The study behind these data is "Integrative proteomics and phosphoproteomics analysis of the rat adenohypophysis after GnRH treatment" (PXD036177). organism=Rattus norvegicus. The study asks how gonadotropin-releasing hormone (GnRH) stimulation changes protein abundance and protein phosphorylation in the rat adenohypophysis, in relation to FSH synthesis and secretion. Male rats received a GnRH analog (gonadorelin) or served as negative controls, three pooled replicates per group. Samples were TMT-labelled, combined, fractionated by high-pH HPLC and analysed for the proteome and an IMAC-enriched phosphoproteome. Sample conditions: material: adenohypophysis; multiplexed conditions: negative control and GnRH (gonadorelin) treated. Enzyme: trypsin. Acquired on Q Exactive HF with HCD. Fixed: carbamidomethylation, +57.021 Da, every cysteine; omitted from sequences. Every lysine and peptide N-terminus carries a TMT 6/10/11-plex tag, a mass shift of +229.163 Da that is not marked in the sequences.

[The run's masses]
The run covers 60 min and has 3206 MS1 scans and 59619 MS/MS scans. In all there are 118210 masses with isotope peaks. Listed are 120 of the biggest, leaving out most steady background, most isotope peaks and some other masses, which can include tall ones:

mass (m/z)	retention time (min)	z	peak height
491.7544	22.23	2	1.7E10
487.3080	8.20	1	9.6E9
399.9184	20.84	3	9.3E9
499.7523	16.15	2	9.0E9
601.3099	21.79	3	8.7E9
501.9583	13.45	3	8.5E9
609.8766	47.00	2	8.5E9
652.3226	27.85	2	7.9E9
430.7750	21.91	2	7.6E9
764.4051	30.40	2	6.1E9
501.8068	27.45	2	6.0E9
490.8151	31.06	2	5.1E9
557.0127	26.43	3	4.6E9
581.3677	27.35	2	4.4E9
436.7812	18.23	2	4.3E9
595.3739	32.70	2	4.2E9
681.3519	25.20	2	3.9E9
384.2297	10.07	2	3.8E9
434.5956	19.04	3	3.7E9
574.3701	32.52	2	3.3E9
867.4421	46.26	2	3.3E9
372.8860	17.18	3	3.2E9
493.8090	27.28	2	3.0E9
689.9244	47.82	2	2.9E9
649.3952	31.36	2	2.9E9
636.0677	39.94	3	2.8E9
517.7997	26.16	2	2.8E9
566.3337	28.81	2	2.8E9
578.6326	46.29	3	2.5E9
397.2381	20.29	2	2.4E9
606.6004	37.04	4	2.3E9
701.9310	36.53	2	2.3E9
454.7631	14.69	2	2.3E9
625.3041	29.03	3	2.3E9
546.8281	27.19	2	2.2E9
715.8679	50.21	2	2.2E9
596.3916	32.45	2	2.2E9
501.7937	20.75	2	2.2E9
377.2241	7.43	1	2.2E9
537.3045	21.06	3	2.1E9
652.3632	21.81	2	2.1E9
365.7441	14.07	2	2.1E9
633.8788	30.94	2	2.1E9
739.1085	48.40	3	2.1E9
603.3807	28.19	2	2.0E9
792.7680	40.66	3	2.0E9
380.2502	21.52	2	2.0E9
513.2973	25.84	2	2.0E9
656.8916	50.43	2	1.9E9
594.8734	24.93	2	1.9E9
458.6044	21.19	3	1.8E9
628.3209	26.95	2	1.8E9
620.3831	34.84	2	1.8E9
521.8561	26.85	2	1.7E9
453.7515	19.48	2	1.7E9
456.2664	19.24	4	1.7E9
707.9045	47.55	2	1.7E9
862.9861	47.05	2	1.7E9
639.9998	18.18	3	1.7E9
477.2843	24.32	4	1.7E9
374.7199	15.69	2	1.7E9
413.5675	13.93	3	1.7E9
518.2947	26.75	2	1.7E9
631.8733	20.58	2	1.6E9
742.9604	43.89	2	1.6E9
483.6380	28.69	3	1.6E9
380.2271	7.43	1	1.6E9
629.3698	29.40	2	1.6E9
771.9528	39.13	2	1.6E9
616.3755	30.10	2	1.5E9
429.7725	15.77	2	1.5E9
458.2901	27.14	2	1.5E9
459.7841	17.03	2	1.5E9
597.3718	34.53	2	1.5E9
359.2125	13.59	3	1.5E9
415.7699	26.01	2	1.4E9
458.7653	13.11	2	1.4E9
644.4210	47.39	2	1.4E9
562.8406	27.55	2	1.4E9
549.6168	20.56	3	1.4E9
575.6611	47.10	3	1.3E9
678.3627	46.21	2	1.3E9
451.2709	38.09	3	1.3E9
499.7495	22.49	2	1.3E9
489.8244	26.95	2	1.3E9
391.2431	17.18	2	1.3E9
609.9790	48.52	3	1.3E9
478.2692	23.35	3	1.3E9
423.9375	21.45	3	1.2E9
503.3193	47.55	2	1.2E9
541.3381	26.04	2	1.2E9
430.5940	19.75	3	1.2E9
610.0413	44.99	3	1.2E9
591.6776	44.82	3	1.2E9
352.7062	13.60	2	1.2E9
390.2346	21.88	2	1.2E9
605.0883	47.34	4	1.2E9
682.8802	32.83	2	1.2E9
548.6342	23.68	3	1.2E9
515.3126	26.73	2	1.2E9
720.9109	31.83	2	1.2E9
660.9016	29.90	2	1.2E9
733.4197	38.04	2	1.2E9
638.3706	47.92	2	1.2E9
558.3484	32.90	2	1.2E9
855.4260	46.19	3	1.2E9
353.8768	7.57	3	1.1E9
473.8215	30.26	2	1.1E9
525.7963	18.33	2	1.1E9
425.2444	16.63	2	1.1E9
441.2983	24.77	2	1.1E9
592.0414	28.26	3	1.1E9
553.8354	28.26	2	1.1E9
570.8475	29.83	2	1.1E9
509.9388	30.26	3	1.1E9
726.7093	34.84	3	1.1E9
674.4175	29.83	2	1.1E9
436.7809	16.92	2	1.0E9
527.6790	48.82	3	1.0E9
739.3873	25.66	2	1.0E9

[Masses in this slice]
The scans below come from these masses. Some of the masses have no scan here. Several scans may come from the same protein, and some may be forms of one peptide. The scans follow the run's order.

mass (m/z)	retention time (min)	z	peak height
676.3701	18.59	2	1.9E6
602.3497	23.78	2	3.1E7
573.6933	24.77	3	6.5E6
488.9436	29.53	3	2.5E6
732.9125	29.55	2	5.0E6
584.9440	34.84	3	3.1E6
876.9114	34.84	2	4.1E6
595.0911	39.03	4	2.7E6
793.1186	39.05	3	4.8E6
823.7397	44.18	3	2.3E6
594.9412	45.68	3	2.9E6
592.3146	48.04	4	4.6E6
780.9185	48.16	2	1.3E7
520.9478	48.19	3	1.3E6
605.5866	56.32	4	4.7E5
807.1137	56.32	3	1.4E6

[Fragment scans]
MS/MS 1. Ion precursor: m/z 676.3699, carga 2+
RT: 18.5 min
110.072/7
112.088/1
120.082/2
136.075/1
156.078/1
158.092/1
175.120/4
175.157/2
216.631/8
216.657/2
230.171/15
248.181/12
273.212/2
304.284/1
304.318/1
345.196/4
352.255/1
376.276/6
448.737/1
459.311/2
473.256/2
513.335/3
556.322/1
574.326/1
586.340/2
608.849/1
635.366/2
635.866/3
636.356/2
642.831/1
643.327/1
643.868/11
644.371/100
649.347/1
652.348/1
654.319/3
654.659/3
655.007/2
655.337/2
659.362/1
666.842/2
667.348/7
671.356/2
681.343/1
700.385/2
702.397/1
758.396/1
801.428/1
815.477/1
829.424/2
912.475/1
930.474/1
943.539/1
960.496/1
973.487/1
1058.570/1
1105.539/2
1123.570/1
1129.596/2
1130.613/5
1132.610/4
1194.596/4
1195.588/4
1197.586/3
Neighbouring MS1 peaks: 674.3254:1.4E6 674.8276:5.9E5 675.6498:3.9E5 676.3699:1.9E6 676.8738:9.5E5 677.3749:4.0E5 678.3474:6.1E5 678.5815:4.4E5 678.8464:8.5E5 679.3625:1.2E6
Interpretation: DQLNEM[Oxidation]K 0.90
Interpreted peaks:
* 376.276 = y(1)
* 652.348 = y(3)
* 345.196 = b(1)
* 473.256 = b(2)
* 586.340 = b(3)
* 700.385 = b(4)
* 829.424 = b(5)
* 459.311 = y(2)-64
* 702.397 = y(4)-64
* 815.477 = y(5)-64
* 943.539 = y(6)-64
* 801.428 = a(5)
* 644.371 = parent-64^2
* 230.171 = whole tag

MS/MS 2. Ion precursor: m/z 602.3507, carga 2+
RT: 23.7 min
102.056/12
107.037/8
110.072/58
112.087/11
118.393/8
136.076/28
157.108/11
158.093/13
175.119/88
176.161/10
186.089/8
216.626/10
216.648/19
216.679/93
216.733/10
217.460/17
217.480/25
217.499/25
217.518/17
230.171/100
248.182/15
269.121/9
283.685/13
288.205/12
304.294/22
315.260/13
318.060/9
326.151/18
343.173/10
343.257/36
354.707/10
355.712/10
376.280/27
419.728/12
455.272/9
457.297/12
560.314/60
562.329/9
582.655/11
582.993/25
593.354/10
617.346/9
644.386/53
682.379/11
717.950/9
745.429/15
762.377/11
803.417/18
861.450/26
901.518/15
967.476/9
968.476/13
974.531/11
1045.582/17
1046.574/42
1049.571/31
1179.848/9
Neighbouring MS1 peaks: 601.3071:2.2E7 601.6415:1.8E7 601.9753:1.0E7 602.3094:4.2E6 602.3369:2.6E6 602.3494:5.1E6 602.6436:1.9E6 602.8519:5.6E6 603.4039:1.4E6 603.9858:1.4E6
Interpretation: LVSDTVGQR 0.99
Interpreted peaks:
* 175.119 = y(1)
* 560.314 = y(5)
* 762.377 = y(7)
* 861.450 = y(8)
* 343.257 = b(1)
* 644.386 = b(4)
* 745.429 = b(5)
* 901.518 = b(7)
* 157.108 = y(1)-18
* 158.093 = y(1)-17
* 343.173 = y(3)-17
* 315.260 = a(1)
* 593.354 = parent-18^2
* 112.087 = Imm-R-17
* 230.171 = whole tag

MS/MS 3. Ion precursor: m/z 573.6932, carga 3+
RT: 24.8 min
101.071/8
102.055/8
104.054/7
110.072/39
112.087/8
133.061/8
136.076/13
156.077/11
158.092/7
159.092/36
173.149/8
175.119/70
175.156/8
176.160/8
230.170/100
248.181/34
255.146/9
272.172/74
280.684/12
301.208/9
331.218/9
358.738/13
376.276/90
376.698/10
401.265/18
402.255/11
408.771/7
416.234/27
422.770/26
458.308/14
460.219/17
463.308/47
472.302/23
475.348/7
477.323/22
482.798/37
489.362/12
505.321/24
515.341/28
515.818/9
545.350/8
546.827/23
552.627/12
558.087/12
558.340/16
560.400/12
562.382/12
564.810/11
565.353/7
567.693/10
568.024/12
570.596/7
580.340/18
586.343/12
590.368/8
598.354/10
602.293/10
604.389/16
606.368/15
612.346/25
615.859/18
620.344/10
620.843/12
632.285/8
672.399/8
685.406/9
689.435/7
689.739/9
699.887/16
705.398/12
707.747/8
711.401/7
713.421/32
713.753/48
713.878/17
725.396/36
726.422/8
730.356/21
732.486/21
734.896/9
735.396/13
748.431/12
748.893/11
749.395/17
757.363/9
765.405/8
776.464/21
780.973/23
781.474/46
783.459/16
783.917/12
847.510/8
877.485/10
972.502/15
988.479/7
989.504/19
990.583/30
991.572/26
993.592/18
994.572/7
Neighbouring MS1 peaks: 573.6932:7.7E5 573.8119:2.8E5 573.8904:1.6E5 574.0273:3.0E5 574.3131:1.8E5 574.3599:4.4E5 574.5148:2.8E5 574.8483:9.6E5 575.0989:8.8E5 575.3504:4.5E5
Interpretation: KEQVSEAIK 0.99
Interpreted peaks:
* 376.276 = y(1)
* 489.362 = y(2)
* 560.400 = y(3)
* 689.435 = y(4)
* 776.464 = y(5)
* 358.738 = b(2)^2
* 422.770 = b(3)^2
* 472.302 = b(4)^2
* 515.818 = b(5)^2
* 580.340 = b(6)^2
* 615.859 = b(7)^2
* 672.399 = b(8)^2
* 567.693 = parent-18^3
* 568.024 = parent-17^3
* 101.071 = Imm-Q
* 102.055 = Imm-E
* 230.170 = whole tag

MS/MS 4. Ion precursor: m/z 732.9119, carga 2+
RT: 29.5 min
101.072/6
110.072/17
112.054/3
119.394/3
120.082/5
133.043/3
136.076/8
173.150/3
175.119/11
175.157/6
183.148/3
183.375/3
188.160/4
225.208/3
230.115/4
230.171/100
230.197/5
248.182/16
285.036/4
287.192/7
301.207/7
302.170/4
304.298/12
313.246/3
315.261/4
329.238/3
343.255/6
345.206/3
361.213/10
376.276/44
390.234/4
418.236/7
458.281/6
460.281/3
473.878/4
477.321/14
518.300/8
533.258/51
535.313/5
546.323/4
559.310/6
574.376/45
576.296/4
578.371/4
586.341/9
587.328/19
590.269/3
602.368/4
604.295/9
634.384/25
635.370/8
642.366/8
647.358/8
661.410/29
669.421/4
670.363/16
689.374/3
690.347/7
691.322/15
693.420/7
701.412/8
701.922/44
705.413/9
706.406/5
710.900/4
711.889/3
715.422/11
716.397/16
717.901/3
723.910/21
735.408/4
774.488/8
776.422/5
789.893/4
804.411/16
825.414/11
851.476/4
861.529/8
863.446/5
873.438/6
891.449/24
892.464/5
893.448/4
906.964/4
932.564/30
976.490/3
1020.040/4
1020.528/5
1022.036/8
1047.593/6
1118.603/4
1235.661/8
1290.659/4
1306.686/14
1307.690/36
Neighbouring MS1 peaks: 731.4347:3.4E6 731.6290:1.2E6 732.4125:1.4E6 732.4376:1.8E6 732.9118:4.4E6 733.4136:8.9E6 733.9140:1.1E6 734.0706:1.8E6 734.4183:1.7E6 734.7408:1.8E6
Interpretation: GMDASLSPTK 0.99
Interpreted peaks:
* 376.276 = y(1)
* 477.321 = y(2)
* 574.376 = y(3)
* 661.410 = y(4)
* 774.488 = y(5)
* 861.529 = y(6)
* 932.564 = y(7)
* 1047.593 = y(8)
* 287.192 = b(1)
* 418.236 = b(2)
* 533.258 = b(3)
* 604.295 = b(4)
* 691.322 = b(5)
* 804.411 = b(6)
* 891.449 = b(7)
* 873.438 = b(7)-18
* 390.234 = a(2)
* 776.422 = a(6)
* 863.446 = a(7)
* 723.910 = parent-18^2
* 230.171 = whole tag

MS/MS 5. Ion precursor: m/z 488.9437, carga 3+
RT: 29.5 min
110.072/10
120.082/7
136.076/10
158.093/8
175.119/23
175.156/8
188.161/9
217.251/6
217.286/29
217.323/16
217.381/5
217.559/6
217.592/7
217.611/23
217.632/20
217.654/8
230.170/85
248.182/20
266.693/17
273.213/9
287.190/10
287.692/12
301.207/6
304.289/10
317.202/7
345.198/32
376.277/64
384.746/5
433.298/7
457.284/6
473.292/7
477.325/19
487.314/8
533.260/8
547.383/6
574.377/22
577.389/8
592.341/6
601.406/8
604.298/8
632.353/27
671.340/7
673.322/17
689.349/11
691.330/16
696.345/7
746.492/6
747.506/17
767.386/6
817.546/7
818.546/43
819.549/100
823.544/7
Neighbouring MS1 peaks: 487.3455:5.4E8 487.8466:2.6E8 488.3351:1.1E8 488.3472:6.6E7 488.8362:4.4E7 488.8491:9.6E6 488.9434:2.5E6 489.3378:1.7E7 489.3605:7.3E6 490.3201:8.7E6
The same neutral mass as scan 4, in a different charge state and at about the same time. Shared peaks include scan 4's b(1), b(3), b(4), b(5), y(1), y(2) and y(3).
Interpretation: GMDASLSPTK 0.99
Interpreted peaks:
* 376.277 = y(1)
* 477.325 = y(2)
* 574.377 = y(3)
* 287.692 = y(3)^2
* 287.190 = b(1)
* 533.260 = b(3)
* 604.298 = b(4)
* 691.330 = b(5)
* 673.322 = b(5)-18
* 230.170 = whole tag

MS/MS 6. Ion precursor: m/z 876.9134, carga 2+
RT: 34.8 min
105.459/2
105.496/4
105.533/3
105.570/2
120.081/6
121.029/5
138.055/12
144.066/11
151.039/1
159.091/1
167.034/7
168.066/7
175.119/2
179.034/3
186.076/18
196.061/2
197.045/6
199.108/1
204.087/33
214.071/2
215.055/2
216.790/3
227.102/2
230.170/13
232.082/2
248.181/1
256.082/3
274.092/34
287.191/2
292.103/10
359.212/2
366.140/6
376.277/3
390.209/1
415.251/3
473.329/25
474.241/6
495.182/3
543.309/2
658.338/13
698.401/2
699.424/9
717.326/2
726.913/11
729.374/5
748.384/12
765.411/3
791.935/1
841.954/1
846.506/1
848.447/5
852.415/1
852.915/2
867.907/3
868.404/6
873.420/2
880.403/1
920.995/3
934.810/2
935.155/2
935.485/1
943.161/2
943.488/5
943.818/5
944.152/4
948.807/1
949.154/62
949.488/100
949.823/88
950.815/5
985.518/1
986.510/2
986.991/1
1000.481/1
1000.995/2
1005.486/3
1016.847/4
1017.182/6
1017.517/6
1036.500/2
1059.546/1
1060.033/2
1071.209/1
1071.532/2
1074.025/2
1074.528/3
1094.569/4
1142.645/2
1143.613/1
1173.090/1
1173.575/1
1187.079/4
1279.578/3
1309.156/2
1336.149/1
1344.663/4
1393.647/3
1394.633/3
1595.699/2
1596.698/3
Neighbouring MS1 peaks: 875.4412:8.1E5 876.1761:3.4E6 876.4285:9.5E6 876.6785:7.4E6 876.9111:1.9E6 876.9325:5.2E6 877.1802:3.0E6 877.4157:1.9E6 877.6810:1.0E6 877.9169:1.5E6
Interpretation: EDNEGVFNGSWGGR 0.90
Interpreted peaks:
* 175.119 = y(1)
* 880.403 = y(8)
* 1036.500 = y(10)
* 1279.578 = y(12)
* 1394.633 = y(13)
* 359.212 = b(1)
* 474.241 = b(2)
* 717.326 = b(4)
* 873.420 = b(6)
* 867.907 = parent-18^2
* 868.404 = parent-17^2
* 120.081 = Imm-F
* 159.091 = Imm-W
* 230.170 = whole tag

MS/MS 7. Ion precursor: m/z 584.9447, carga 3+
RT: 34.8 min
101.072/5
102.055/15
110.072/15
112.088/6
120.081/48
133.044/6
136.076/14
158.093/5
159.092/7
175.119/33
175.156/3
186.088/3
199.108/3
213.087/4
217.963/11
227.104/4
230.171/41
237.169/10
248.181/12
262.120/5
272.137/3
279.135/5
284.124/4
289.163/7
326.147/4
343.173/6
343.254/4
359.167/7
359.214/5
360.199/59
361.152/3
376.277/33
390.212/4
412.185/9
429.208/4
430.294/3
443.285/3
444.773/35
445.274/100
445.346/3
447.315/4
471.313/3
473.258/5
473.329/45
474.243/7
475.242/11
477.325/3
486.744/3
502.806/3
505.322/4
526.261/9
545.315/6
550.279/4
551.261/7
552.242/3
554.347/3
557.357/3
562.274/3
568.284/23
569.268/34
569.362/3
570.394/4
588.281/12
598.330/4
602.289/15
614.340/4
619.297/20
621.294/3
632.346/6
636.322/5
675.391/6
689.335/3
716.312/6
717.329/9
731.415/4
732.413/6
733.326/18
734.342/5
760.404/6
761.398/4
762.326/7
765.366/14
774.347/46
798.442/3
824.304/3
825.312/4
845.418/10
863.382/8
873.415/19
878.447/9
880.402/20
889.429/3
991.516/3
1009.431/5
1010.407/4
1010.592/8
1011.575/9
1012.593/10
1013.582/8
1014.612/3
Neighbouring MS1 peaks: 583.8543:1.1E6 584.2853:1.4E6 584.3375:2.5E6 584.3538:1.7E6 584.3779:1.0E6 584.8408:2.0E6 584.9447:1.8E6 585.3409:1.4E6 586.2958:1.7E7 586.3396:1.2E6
The same neutral mass as scan 6, in a different charge state and at about the same time. Shared peaks include that scan's b(1), b(2), b(4), b(6), y(1) and y(8).
Interpretation: EDNEGVFNGSWGGR 0.99
Interpreted peaks:
* 175.119 = y(1)
* 289.163 = y(3)
* 475.242 = y(4)
* 562.274 = y(5)
* 619.297 = y(6)
* 880.402 = y(8)
* 359.214 = b(1)
* 474.243 = b(2)
* 588.281 = b(3)
* 717.329 = b(4)
* 774.347 = b(5)
* 873.415 = b(6)
* 158.093 = y(1)-17
* 272.137 = y(3)-17
* 716.312 = y(7)-17
* 863.382 = y(8)-17
* 689.335 = a(4)
* 845.418 = a(6)
* 102.055 = Imm-E
* 112.088 = Imm-R-17
* 120.081 = Imm-F
* 159.092 = Imm-W
* 230.171 = whole tag
Apparently also in the isolation window: VTDSQETESASSLVSDPK (4+), giving y(1) 376.277, y(2) 473.329, b(3) 545.315, b(4) 632.346, y(4) 675.391, b(5) 760.404

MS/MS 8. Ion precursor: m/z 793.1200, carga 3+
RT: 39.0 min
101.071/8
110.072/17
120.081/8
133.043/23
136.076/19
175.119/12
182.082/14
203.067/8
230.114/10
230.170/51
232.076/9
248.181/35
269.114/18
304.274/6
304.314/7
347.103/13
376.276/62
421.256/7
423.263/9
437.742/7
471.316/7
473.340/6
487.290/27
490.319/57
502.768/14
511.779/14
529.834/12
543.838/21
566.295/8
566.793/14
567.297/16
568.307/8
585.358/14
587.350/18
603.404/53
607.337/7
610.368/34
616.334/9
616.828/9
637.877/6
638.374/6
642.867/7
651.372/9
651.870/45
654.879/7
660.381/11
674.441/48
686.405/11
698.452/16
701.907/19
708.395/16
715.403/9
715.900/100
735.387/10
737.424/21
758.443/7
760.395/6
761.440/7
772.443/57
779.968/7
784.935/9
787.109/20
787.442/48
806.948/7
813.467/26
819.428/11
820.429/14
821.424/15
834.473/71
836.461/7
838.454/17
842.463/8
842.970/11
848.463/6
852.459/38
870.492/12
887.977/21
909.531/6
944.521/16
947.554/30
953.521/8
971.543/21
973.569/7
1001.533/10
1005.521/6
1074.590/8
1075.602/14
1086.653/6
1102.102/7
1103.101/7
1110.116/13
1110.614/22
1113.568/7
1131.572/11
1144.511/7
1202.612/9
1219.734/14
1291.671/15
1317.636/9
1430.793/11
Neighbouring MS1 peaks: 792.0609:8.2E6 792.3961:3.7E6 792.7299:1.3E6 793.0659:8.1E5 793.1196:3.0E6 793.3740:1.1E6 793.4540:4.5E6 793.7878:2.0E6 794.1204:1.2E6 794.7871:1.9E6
Interpretation: EKEQISEQLCALNK 0.98
Interpreted peaks:
* 376.276 = y(1)
* 490.319 = y(2)
* 603.404 = y(3)
* 674.441 = y(4)
* 834.473 = y(5)
* 947.554 = y(6)
* 1075.602 = y(7)
* 423.263 = b(3)^2
* 973.569 = b(4)
* 487.290 = b(4)^2
* 1086.653 = b(5)
* 543.838 = b(5)^2
* 587.350 = b(6)^2
* 651.870 = b(7)^2
* 1430.793 = b(8)
* 715.900 = b(8)^2
* 772.443 = b(9)^2
* 852.459 = b(10)^2
* 887.977 = b(11)^2
* 944.521 = b(12)^2
* 1001.533 = b(13)^2
* 698.452 = b(2)-18
* 642.867 = b(7)-18^2
* 787.109 = parent-18^3
* 787.442 = parent-17^3
* 232.076 = int. CA
* 101.071 = Imm-Q
* 133.043 = Imm-C(cam)
* 230.170 = whole tag

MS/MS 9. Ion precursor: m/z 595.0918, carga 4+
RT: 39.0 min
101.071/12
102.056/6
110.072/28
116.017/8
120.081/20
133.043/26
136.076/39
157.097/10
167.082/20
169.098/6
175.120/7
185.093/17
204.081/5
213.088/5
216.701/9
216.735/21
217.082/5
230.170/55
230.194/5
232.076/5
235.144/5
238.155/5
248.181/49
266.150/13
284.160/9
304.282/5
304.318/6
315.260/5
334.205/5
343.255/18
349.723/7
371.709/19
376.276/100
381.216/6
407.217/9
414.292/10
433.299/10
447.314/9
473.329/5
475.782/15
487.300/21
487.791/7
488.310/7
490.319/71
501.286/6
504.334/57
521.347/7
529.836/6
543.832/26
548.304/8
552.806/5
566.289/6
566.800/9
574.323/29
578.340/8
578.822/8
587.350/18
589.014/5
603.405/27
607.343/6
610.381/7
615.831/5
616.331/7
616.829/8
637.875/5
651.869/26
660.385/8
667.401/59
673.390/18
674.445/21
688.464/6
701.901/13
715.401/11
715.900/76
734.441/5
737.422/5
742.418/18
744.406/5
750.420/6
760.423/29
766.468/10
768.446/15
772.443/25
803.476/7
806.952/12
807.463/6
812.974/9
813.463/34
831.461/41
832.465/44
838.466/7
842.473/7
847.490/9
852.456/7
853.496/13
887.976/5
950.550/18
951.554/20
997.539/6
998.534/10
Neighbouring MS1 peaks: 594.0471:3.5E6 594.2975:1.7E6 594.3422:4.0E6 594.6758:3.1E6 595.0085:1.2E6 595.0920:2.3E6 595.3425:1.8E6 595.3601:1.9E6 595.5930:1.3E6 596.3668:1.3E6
Same neutral mass as scan 8, at another charge and at about the same time. Recurring here: that scan's b(8)^2, b(9)^2, b(10)^2, b(11)^2, y(1), y(2), y(3) and y(4).
Interpretation: EKEQISEQLCALNK 0.99
Interpreted peaks:
* 376.276 = y(1)
* 490.319 = y(2)
* 603.405 = y(3)
* 674.445 = y(4)
* 543.832 = b(5)^2
* 587.350 = b(6)^2
* 651.869 = b(7)^2
* 715.900 = b(8)^2
* 772.443 = b(9)^2
* 852.456 = b(10)^2
* 887.976 = b(11)^2
* 578.340 = b(6)-18^2
* 101.071 = Imm-Q
* 102.056 = Imm-E
* 133.043 = Imm-C(cam)
* 230.170 = whole tag
Apparently also in the isolation window: IACVSAPSVYQK (3+), giving b(2) 414.292, y(2) 504.334, b(3) 574.323, y(3) 667.401, b(4) 673.390, b(5) 760.423, y(4) 766.468, b(6) 831.461, y(5) 853.496, y(6) 950.550

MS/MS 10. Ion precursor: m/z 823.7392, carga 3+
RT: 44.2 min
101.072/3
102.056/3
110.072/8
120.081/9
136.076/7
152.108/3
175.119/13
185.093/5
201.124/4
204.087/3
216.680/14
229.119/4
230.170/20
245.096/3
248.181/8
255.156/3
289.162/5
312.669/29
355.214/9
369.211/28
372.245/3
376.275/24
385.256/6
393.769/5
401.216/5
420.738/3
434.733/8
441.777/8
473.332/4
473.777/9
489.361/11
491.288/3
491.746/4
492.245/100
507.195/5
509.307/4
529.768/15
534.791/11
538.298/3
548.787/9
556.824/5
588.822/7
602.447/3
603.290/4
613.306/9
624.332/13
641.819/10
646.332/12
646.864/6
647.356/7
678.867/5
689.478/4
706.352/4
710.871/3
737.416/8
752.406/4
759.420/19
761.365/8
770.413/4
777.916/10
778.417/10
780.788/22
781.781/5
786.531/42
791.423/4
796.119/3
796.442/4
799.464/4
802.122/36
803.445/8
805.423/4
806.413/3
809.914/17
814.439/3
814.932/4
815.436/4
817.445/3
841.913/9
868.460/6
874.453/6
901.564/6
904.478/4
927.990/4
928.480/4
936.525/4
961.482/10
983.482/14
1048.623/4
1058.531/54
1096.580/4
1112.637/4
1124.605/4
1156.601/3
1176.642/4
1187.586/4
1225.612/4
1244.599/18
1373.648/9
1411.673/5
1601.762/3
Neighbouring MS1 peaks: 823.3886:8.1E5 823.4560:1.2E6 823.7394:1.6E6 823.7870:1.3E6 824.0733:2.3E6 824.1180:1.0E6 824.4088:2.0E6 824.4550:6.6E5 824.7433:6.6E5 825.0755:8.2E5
Interpretation: AAHDLMDIEGEPSLDCTPIR 0.99
Interpreted peaks:
* 175.119 = y(1)
* 385.256 = y(3)
* 646.332 = y(5)
* 761.365 = y(6)
* 874.453 = y(7)
* 961.482 = y(8)
* 1058.531 = y(9)
* 529.768 = y(9)^2
* 1187.586 = y(10)
* 1244.599 = y(11)
* 1373.648 = y(12)
* 1601.762 = y(14)
* 372.245 = b(2)
* 509.307 = b(3)
* 255.156 = b(3)^2
* 624.332 = b(4)
* 312.669 = b(4)^2
* 737.416 = b(5)
* 369.211 = b(5)^2
* 868.460 = b(6)
* 434.733 = b(6)^2
* 983.482 = b(7)
* 492.245 = b(7)^2
* 1096.580 = b(8)
* 548.787 = b(8)^2
* 1225.612 = b(9)
* 613.306 = b(9)^2
* 641.819 = b(10)^2
* 1411.673 = b(11)
* 706.352 = b(11)^2
* 491.288 = b(3)-18
* 185.093 = int. PS
* 201.124 = int. SL
* 229.119 = int. DL
* 102.056 = Imm-E
* 110.072 = Imm-H
* 230.170 = whole tag
Apparently also in the isolation window: M[Oxidation]KPDETPM[Oxidation]FDPSLLK (3+), giving y(1) 376.275, y(2) 489.361, y(3) 602.447, y(4) 689.478, y(5) 786.531, y(7) 1048.623, b(6) 1176.642

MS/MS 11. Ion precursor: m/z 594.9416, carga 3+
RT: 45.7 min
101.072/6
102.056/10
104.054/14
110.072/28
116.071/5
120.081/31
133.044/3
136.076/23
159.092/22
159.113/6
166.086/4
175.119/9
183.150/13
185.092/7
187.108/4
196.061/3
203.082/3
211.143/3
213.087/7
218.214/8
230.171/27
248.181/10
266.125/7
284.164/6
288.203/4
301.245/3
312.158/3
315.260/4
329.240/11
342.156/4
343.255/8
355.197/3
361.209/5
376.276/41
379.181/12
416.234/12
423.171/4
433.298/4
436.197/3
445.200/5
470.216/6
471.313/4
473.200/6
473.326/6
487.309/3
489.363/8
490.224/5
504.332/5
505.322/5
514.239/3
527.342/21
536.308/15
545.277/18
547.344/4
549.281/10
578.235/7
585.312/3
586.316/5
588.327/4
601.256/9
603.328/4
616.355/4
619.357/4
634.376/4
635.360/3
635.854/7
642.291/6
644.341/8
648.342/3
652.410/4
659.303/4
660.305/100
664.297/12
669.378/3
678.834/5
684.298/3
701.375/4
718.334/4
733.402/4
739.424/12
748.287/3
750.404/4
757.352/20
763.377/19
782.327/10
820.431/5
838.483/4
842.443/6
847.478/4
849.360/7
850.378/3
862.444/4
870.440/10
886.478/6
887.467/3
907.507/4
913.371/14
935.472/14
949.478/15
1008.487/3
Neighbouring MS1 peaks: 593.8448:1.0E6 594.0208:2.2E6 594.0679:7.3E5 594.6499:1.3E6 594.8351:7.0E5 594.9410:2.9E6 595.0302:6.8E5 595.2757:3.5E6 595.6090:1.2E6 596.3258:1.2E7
Interpretation: ADEDPIMGFHQM[Oxidation]F 0.98
Interpreted peaks:
* 166.086 = y(1)
* 578.235 = y(4)
* 782.327 = y(6)
* 913.371 = y(7)
* 684.298 = y(11)^2
* 416.234 = b(2)
* 545.277 = b(3)
* 660.305 = b(4)
* 757.352 = b(5)
* 870.440 = b(6)
* 423.171 = y(3)-18
* 514.239 = y(4)-64
* 718.334 = y(6)-64
* 642.291 = b(4)-18
* 842.443 = a(6)
* 342.156 = int. GFH
* 470.216 = int. GFHQ
* 101.072 = Imm-Q
* 102.056 = Imm-E
* 104.054 = Imm-M
* 110.072 = Imm-H
* 120.081 = Imm-F
* 230.171 = whole tag

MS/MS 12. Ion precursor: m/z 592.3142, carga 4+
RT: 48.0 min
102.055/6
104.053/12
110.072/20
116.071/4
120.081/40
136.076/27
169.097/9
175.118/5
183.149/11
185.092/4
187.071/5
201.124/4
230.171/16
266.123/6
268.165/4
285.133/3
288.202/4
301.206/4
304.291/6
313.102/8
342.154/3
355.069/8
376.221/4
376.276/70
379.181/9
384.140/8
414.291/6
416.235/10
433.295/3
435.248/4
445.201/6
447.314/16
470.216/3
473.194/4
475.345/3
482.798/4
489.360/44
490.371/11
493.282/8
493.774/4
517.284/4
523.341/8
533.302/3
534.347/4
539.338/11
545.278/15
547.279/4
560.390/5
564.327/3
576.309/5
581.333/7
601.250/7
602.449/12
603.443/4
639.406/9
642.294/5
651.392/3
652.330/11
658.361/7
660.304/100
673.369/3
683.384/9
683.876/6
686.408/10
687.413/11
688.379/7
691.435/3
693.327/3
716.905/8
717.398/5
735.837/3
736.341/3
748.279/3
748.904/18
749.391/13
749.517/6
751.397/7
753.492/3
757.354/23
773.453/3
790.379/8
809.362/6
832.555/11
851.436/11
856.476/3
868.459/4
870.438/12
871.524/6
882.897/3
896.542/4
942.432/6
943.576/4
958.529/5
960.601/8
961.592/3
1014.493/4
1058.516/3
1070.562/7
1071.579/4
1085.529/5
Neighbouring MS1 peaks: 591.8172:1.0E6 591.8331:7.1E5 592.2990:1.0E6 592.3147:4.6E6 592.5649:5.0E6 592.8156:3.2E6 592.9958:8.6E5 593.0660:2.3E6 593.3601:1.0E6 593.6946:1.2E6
Against scan 11, this peptide measures about 583.42 Da heavier. The peaks in common include that scan's b(2), b(3), b(4), b(5) and b(6). Moved by the same mass: scan 11's y(1) to 749.517 (y(4) here).
Interpretation: ADEDPIMGFHQM[Oxidation]FLLK 0.99
Interpreted peaks:
* 376.276 = y(1)
* 489.360 = y(2)
* 602.449 = y(3)
* 749.517 = y(4)
* 896.542 = y(5)
* 581.333 = y(7)^2
* 683.384 = y(9)^2
* 748.904 = y(10)^2
* 301.206 = b(1)
* 416.235 = b(2)
* 545.278 = b(3)
* 660.304 = b(4)
* 757.354 = b(5)
* 870.438 = b(6)
* 1058.516 = b(8)
* 735.837 = b(11)^2
* 809.362 = b(12)^2
* 882.897 = b(13)^2
* 832.555 = y(5)-64
* 960.601 = y(6)-64
* 716.905 = y(10)-64^2
* 642.294 = b(4)-18
* 517.284 = a(3)
* 576.309 = parent-64^4
* 266.123 = int. HQ
* 285.133 = int. FH
* 342.154 = int. GFH
* 470.216 = int. GFHQ
* 473.194 = int. MGFH
* 102.055 = Imm-E
* 104.053 = Imm-M
* 110.072 = Imm-H
* 120.081 = Imm-F
* 230.171 = whole tag
* 736.341 = b(11)^2 13C
Apparently also in the isolation window: SEIEYYAMLAK (3+), giving y(2) 447.314, y(4) 691.435, b(5) 851.436, b(6) 1014.493, b(7) 1085.529

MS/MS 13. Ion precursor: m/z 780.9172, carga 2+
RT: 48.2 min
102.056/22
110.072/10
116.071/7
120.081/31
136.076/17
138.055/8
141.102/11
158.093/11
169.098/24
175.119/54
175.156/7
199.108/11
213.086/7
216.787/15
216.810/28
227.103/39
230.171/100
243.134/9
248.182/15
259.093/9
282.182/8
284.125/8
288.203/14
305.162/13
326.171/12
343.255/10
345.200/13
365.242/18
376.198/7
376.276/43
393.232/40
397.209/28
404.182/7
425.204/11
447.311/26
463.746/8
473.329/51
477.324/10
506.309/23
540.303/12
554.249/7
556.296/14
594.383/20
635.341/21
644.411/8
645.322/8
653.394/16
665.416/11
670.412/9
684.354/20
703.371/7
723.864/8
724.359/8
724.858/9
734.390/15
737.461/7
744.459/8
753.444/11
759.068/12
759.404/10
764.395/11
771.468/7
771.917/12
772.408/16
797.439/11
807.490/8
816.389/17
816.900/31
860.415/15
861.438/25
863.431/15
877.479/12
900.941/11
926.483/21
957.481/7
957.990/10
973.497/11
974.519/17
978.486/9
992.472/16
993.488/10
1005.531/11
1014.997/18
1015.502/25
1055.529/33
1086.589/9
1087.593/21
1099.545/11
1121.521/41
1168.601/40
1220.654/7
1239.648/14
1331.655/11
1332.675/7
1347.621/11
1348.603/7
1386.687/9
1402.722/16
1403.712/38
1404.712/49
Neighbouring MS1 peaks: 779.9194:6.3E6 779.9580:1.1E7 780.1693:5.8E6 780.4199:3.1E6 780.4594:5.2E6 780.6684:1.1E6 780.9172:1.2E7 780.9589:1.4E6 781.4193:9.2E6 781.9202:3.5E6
Interpretation: YYQLEELAFR 0.99
Interpreted peaks:
* 175.119 = y(1)
* 506.309 = y(4)
* 635.341 = y(5)
* 764.395 = y(6)
* 877.479 = y(7)
* 1005.531 = y(8)
* 393.232 = b(1)
* 556.296 = b(2)
* 684.354 = b(3)
* 797.439 = b(4)
* 926.483 = b(5)
* 1055.529 = b(6)
* 1168.601 = b(7)
* 1239.648 = b(8)
* 158.093 = y(1)-17
* 305.162 = y(2)-17
* 376.198 = y(3)-17
* 365.242 = a(1)
* 771.917 = parent-18^2
* 772.408 = parent-17^2
* 102.056 = Imm-E
* 120.081 = Imm-F
* 136.076 = Imm-Y
* 230.171 = whole tag

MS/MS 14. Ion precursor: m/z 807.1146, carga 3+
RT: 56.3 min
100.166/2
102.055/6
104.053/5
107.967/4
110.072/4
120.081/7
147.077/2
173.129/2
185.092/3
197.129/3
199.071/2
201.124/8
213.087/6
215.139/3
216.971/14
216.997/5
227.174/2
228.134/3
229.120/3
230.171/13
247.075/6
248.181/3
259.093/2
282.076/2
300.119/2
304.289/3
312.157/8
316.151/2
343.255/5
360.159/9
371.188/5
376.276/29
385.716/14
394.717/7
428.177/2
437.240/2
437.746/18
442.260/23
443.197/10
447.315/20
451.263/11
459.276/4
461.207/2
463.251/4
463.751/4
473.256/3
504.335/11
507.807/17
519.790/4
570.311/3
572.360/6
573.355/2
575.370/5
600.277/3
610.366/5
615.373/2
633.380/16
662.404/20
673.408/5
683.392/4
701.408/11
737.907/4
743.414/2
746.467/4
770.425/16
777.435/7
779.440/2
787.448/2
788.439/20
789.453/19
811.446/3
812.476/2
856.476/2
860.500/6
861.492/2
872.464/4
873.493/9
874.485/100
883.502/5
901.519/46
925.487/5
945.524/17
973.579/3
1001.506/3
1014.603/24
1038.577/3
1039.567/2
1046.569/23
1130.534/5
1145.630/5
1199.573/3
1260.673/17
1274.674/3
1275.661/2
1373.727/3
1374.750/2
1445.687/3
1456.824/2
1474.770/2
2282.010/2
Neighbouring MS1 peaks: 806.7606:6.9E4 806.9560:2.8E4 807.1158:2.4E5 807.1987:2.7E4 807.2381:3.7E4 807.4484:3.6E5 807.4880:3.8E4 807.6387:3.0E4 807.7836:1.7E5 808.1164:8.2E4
Interpretation: GTALESLIMDITAPDSQAK 0.99
Interpreted peaks:
* 376.276 = y(1)
* 447.315 = y(2)
* 575.370 = y(3)
* 662.404 = y(4)
* 777.435 = y(5)
* 874.485 = y(6)
* 437.746 = y(6)^2
* 945.524 = y(7)
* 1046.569 = y(8)
* 1274.674 = y(10)
* 459.276 = b(3)
* 572.360 = b(4)
* 701.408 = b(5)
* 788.439 = b(6)
* 901.519 = b(7)
* 1014.603 = b(8)
* 1260.673 = b(10)
* 856.476 = y(6)-18
* 683.392 = b(5)-18
* 770.425 = b(6)-18
* 883.502 = b(7)-18
* 673.408 = a(5)
* 173.129 = int. SL-28
* 185.092 = int. PD-28
* 197.129 = int. IT-18
* 201.124 = int. SL
* 213.087 = int. PD
* 215.139 = int. IT
* 227.174 = int. LI
* 229.120 = int. DI
* 247.075 = int. MD
* 300.119 = int. PDS
* 360.159 = int. IMD
* 428.177 = int. PDSQ
* 461.207 = int. MDIT
* 102.055 = Imm-E
* 104.053 = Imm-M
* 230.171 = whole tag

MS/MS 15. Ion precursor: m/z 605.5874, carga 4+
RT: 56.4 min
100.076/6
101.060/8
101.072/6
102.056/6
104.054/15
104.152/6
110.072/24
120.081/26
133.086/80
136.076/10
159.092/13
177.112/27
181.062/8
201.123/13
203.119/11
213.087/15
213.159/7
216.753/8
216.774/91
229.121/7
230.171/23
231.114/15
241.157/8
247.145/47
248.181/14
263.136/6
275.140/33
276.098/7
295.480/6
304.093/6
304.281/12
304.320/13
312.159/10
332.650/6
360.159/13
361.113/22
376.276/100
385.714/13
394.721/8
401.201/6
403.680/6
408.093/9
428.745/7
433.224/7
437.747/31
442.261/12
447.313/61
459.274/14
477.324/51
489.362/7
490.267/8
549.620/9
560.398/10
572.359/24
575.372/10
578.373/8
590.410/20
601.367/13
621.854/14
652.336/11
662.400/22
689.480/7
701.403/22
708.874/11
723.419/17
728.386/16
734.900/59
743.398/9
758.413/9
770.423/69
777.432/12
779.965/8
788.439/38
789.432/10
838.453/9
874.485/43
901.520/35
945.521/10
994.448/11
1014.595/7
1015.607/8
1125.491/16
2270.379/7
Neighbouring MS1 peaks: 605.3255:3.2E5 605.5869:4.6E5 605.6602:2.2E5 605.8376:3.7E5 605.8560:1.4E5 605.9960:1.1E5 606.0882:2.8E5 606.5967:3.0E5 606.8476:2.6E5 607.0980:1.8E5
Same neutral mass as scan 14, in a different charge state and at about the same time. Shared peaks include that scan's y(1), y(2), y(3), y(4), y(5), y(6), y(6)^2 and y(7).
Interpretation: GTALESLIMDITAPDSQAK 0.99
Interpreted peaks:
* 376.276 = y(1)
* 447.313 = y(2)
* 575.372 = y(3)
* 662.400 = y(4)
* 777.432 = y(5)
* 874.485 = y(6)
* 437.747 = y(6)^2
* 945.521 = y(7)
* 459.274 = b(3)
* 572.359 = b(4)
* 701.403 = b(5)
* 788.439 = b(6)
* 901.520 = b(7)
* 1014.595 = b(8)
* 428.745 = y(6)-18^2
* 770.423 = b(6)-18
* 360.159 = int. IMD
* 401.201 = int. ALES
* 101.072 = Imm-Q
* 102.056 = Imm-E
* 104.054 = Imm-M
* 230.171 = whole tag
* 1015.607 = b(8) 13C

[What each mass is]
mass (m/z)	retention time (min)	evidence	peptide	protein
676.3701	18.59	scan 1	DQLNEM[Oxidation]K	Macf1
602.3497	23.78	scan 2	LVSDTVGQR	Macf1
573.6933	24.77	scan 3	KEQVSEAIK	Macf1
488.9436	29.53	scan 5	GMDASLSPTK	Macf1
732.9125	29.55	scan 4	GMDASLSPTK	Macf1
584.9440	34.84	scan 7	EDNEGVFNGSWGGR	Aldh7a1
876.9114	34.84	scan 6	EDNEGVFNGSWGGR	Aldh7a1
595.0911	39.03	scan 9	EKEQISEQLCALNK	Macf1
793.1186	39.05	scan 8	EKEQISEQLCALNK	Macf1
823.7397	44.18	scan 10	AAHDLMDIEGEPSLDCTPIR	Macf1
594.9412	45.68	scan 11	ADEDPIMGFHQM[Oxidation]F	Nutf2
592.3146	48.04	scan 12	ADEDPIMGFHQM[Oxidation]FLLK	Nutf2
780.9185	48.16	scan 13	YYQLEELAFR	Macf1
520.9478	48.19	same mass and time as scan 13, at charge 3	YYQLEELAFR	Macf1
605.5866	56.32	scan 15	GTALESLIMDITAPDSQAK	Macf1
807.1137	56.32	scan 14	GTALESLIMDITAPDSQAK	Macf1

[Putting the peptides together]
- Scans 1, 2, 3, 4, 5, 8, 9, 10, 13, 14 and 15: 8 peptides of Microtubule-actin cross-linking factor 1 (Macf1, D3ZHV2). These scans cover residues 499-508, 1478-1486, 1503-1516, 1997-2016, 2323-2341, 2423-2432, 3696-3704 and 4193-4199 of its 5430 residues.
- Scans 11 and 12: 2 peptides of Nuclear transport factor 2 (Nutf2, P61972). These scans cover residues 91-106 of its 127 residues.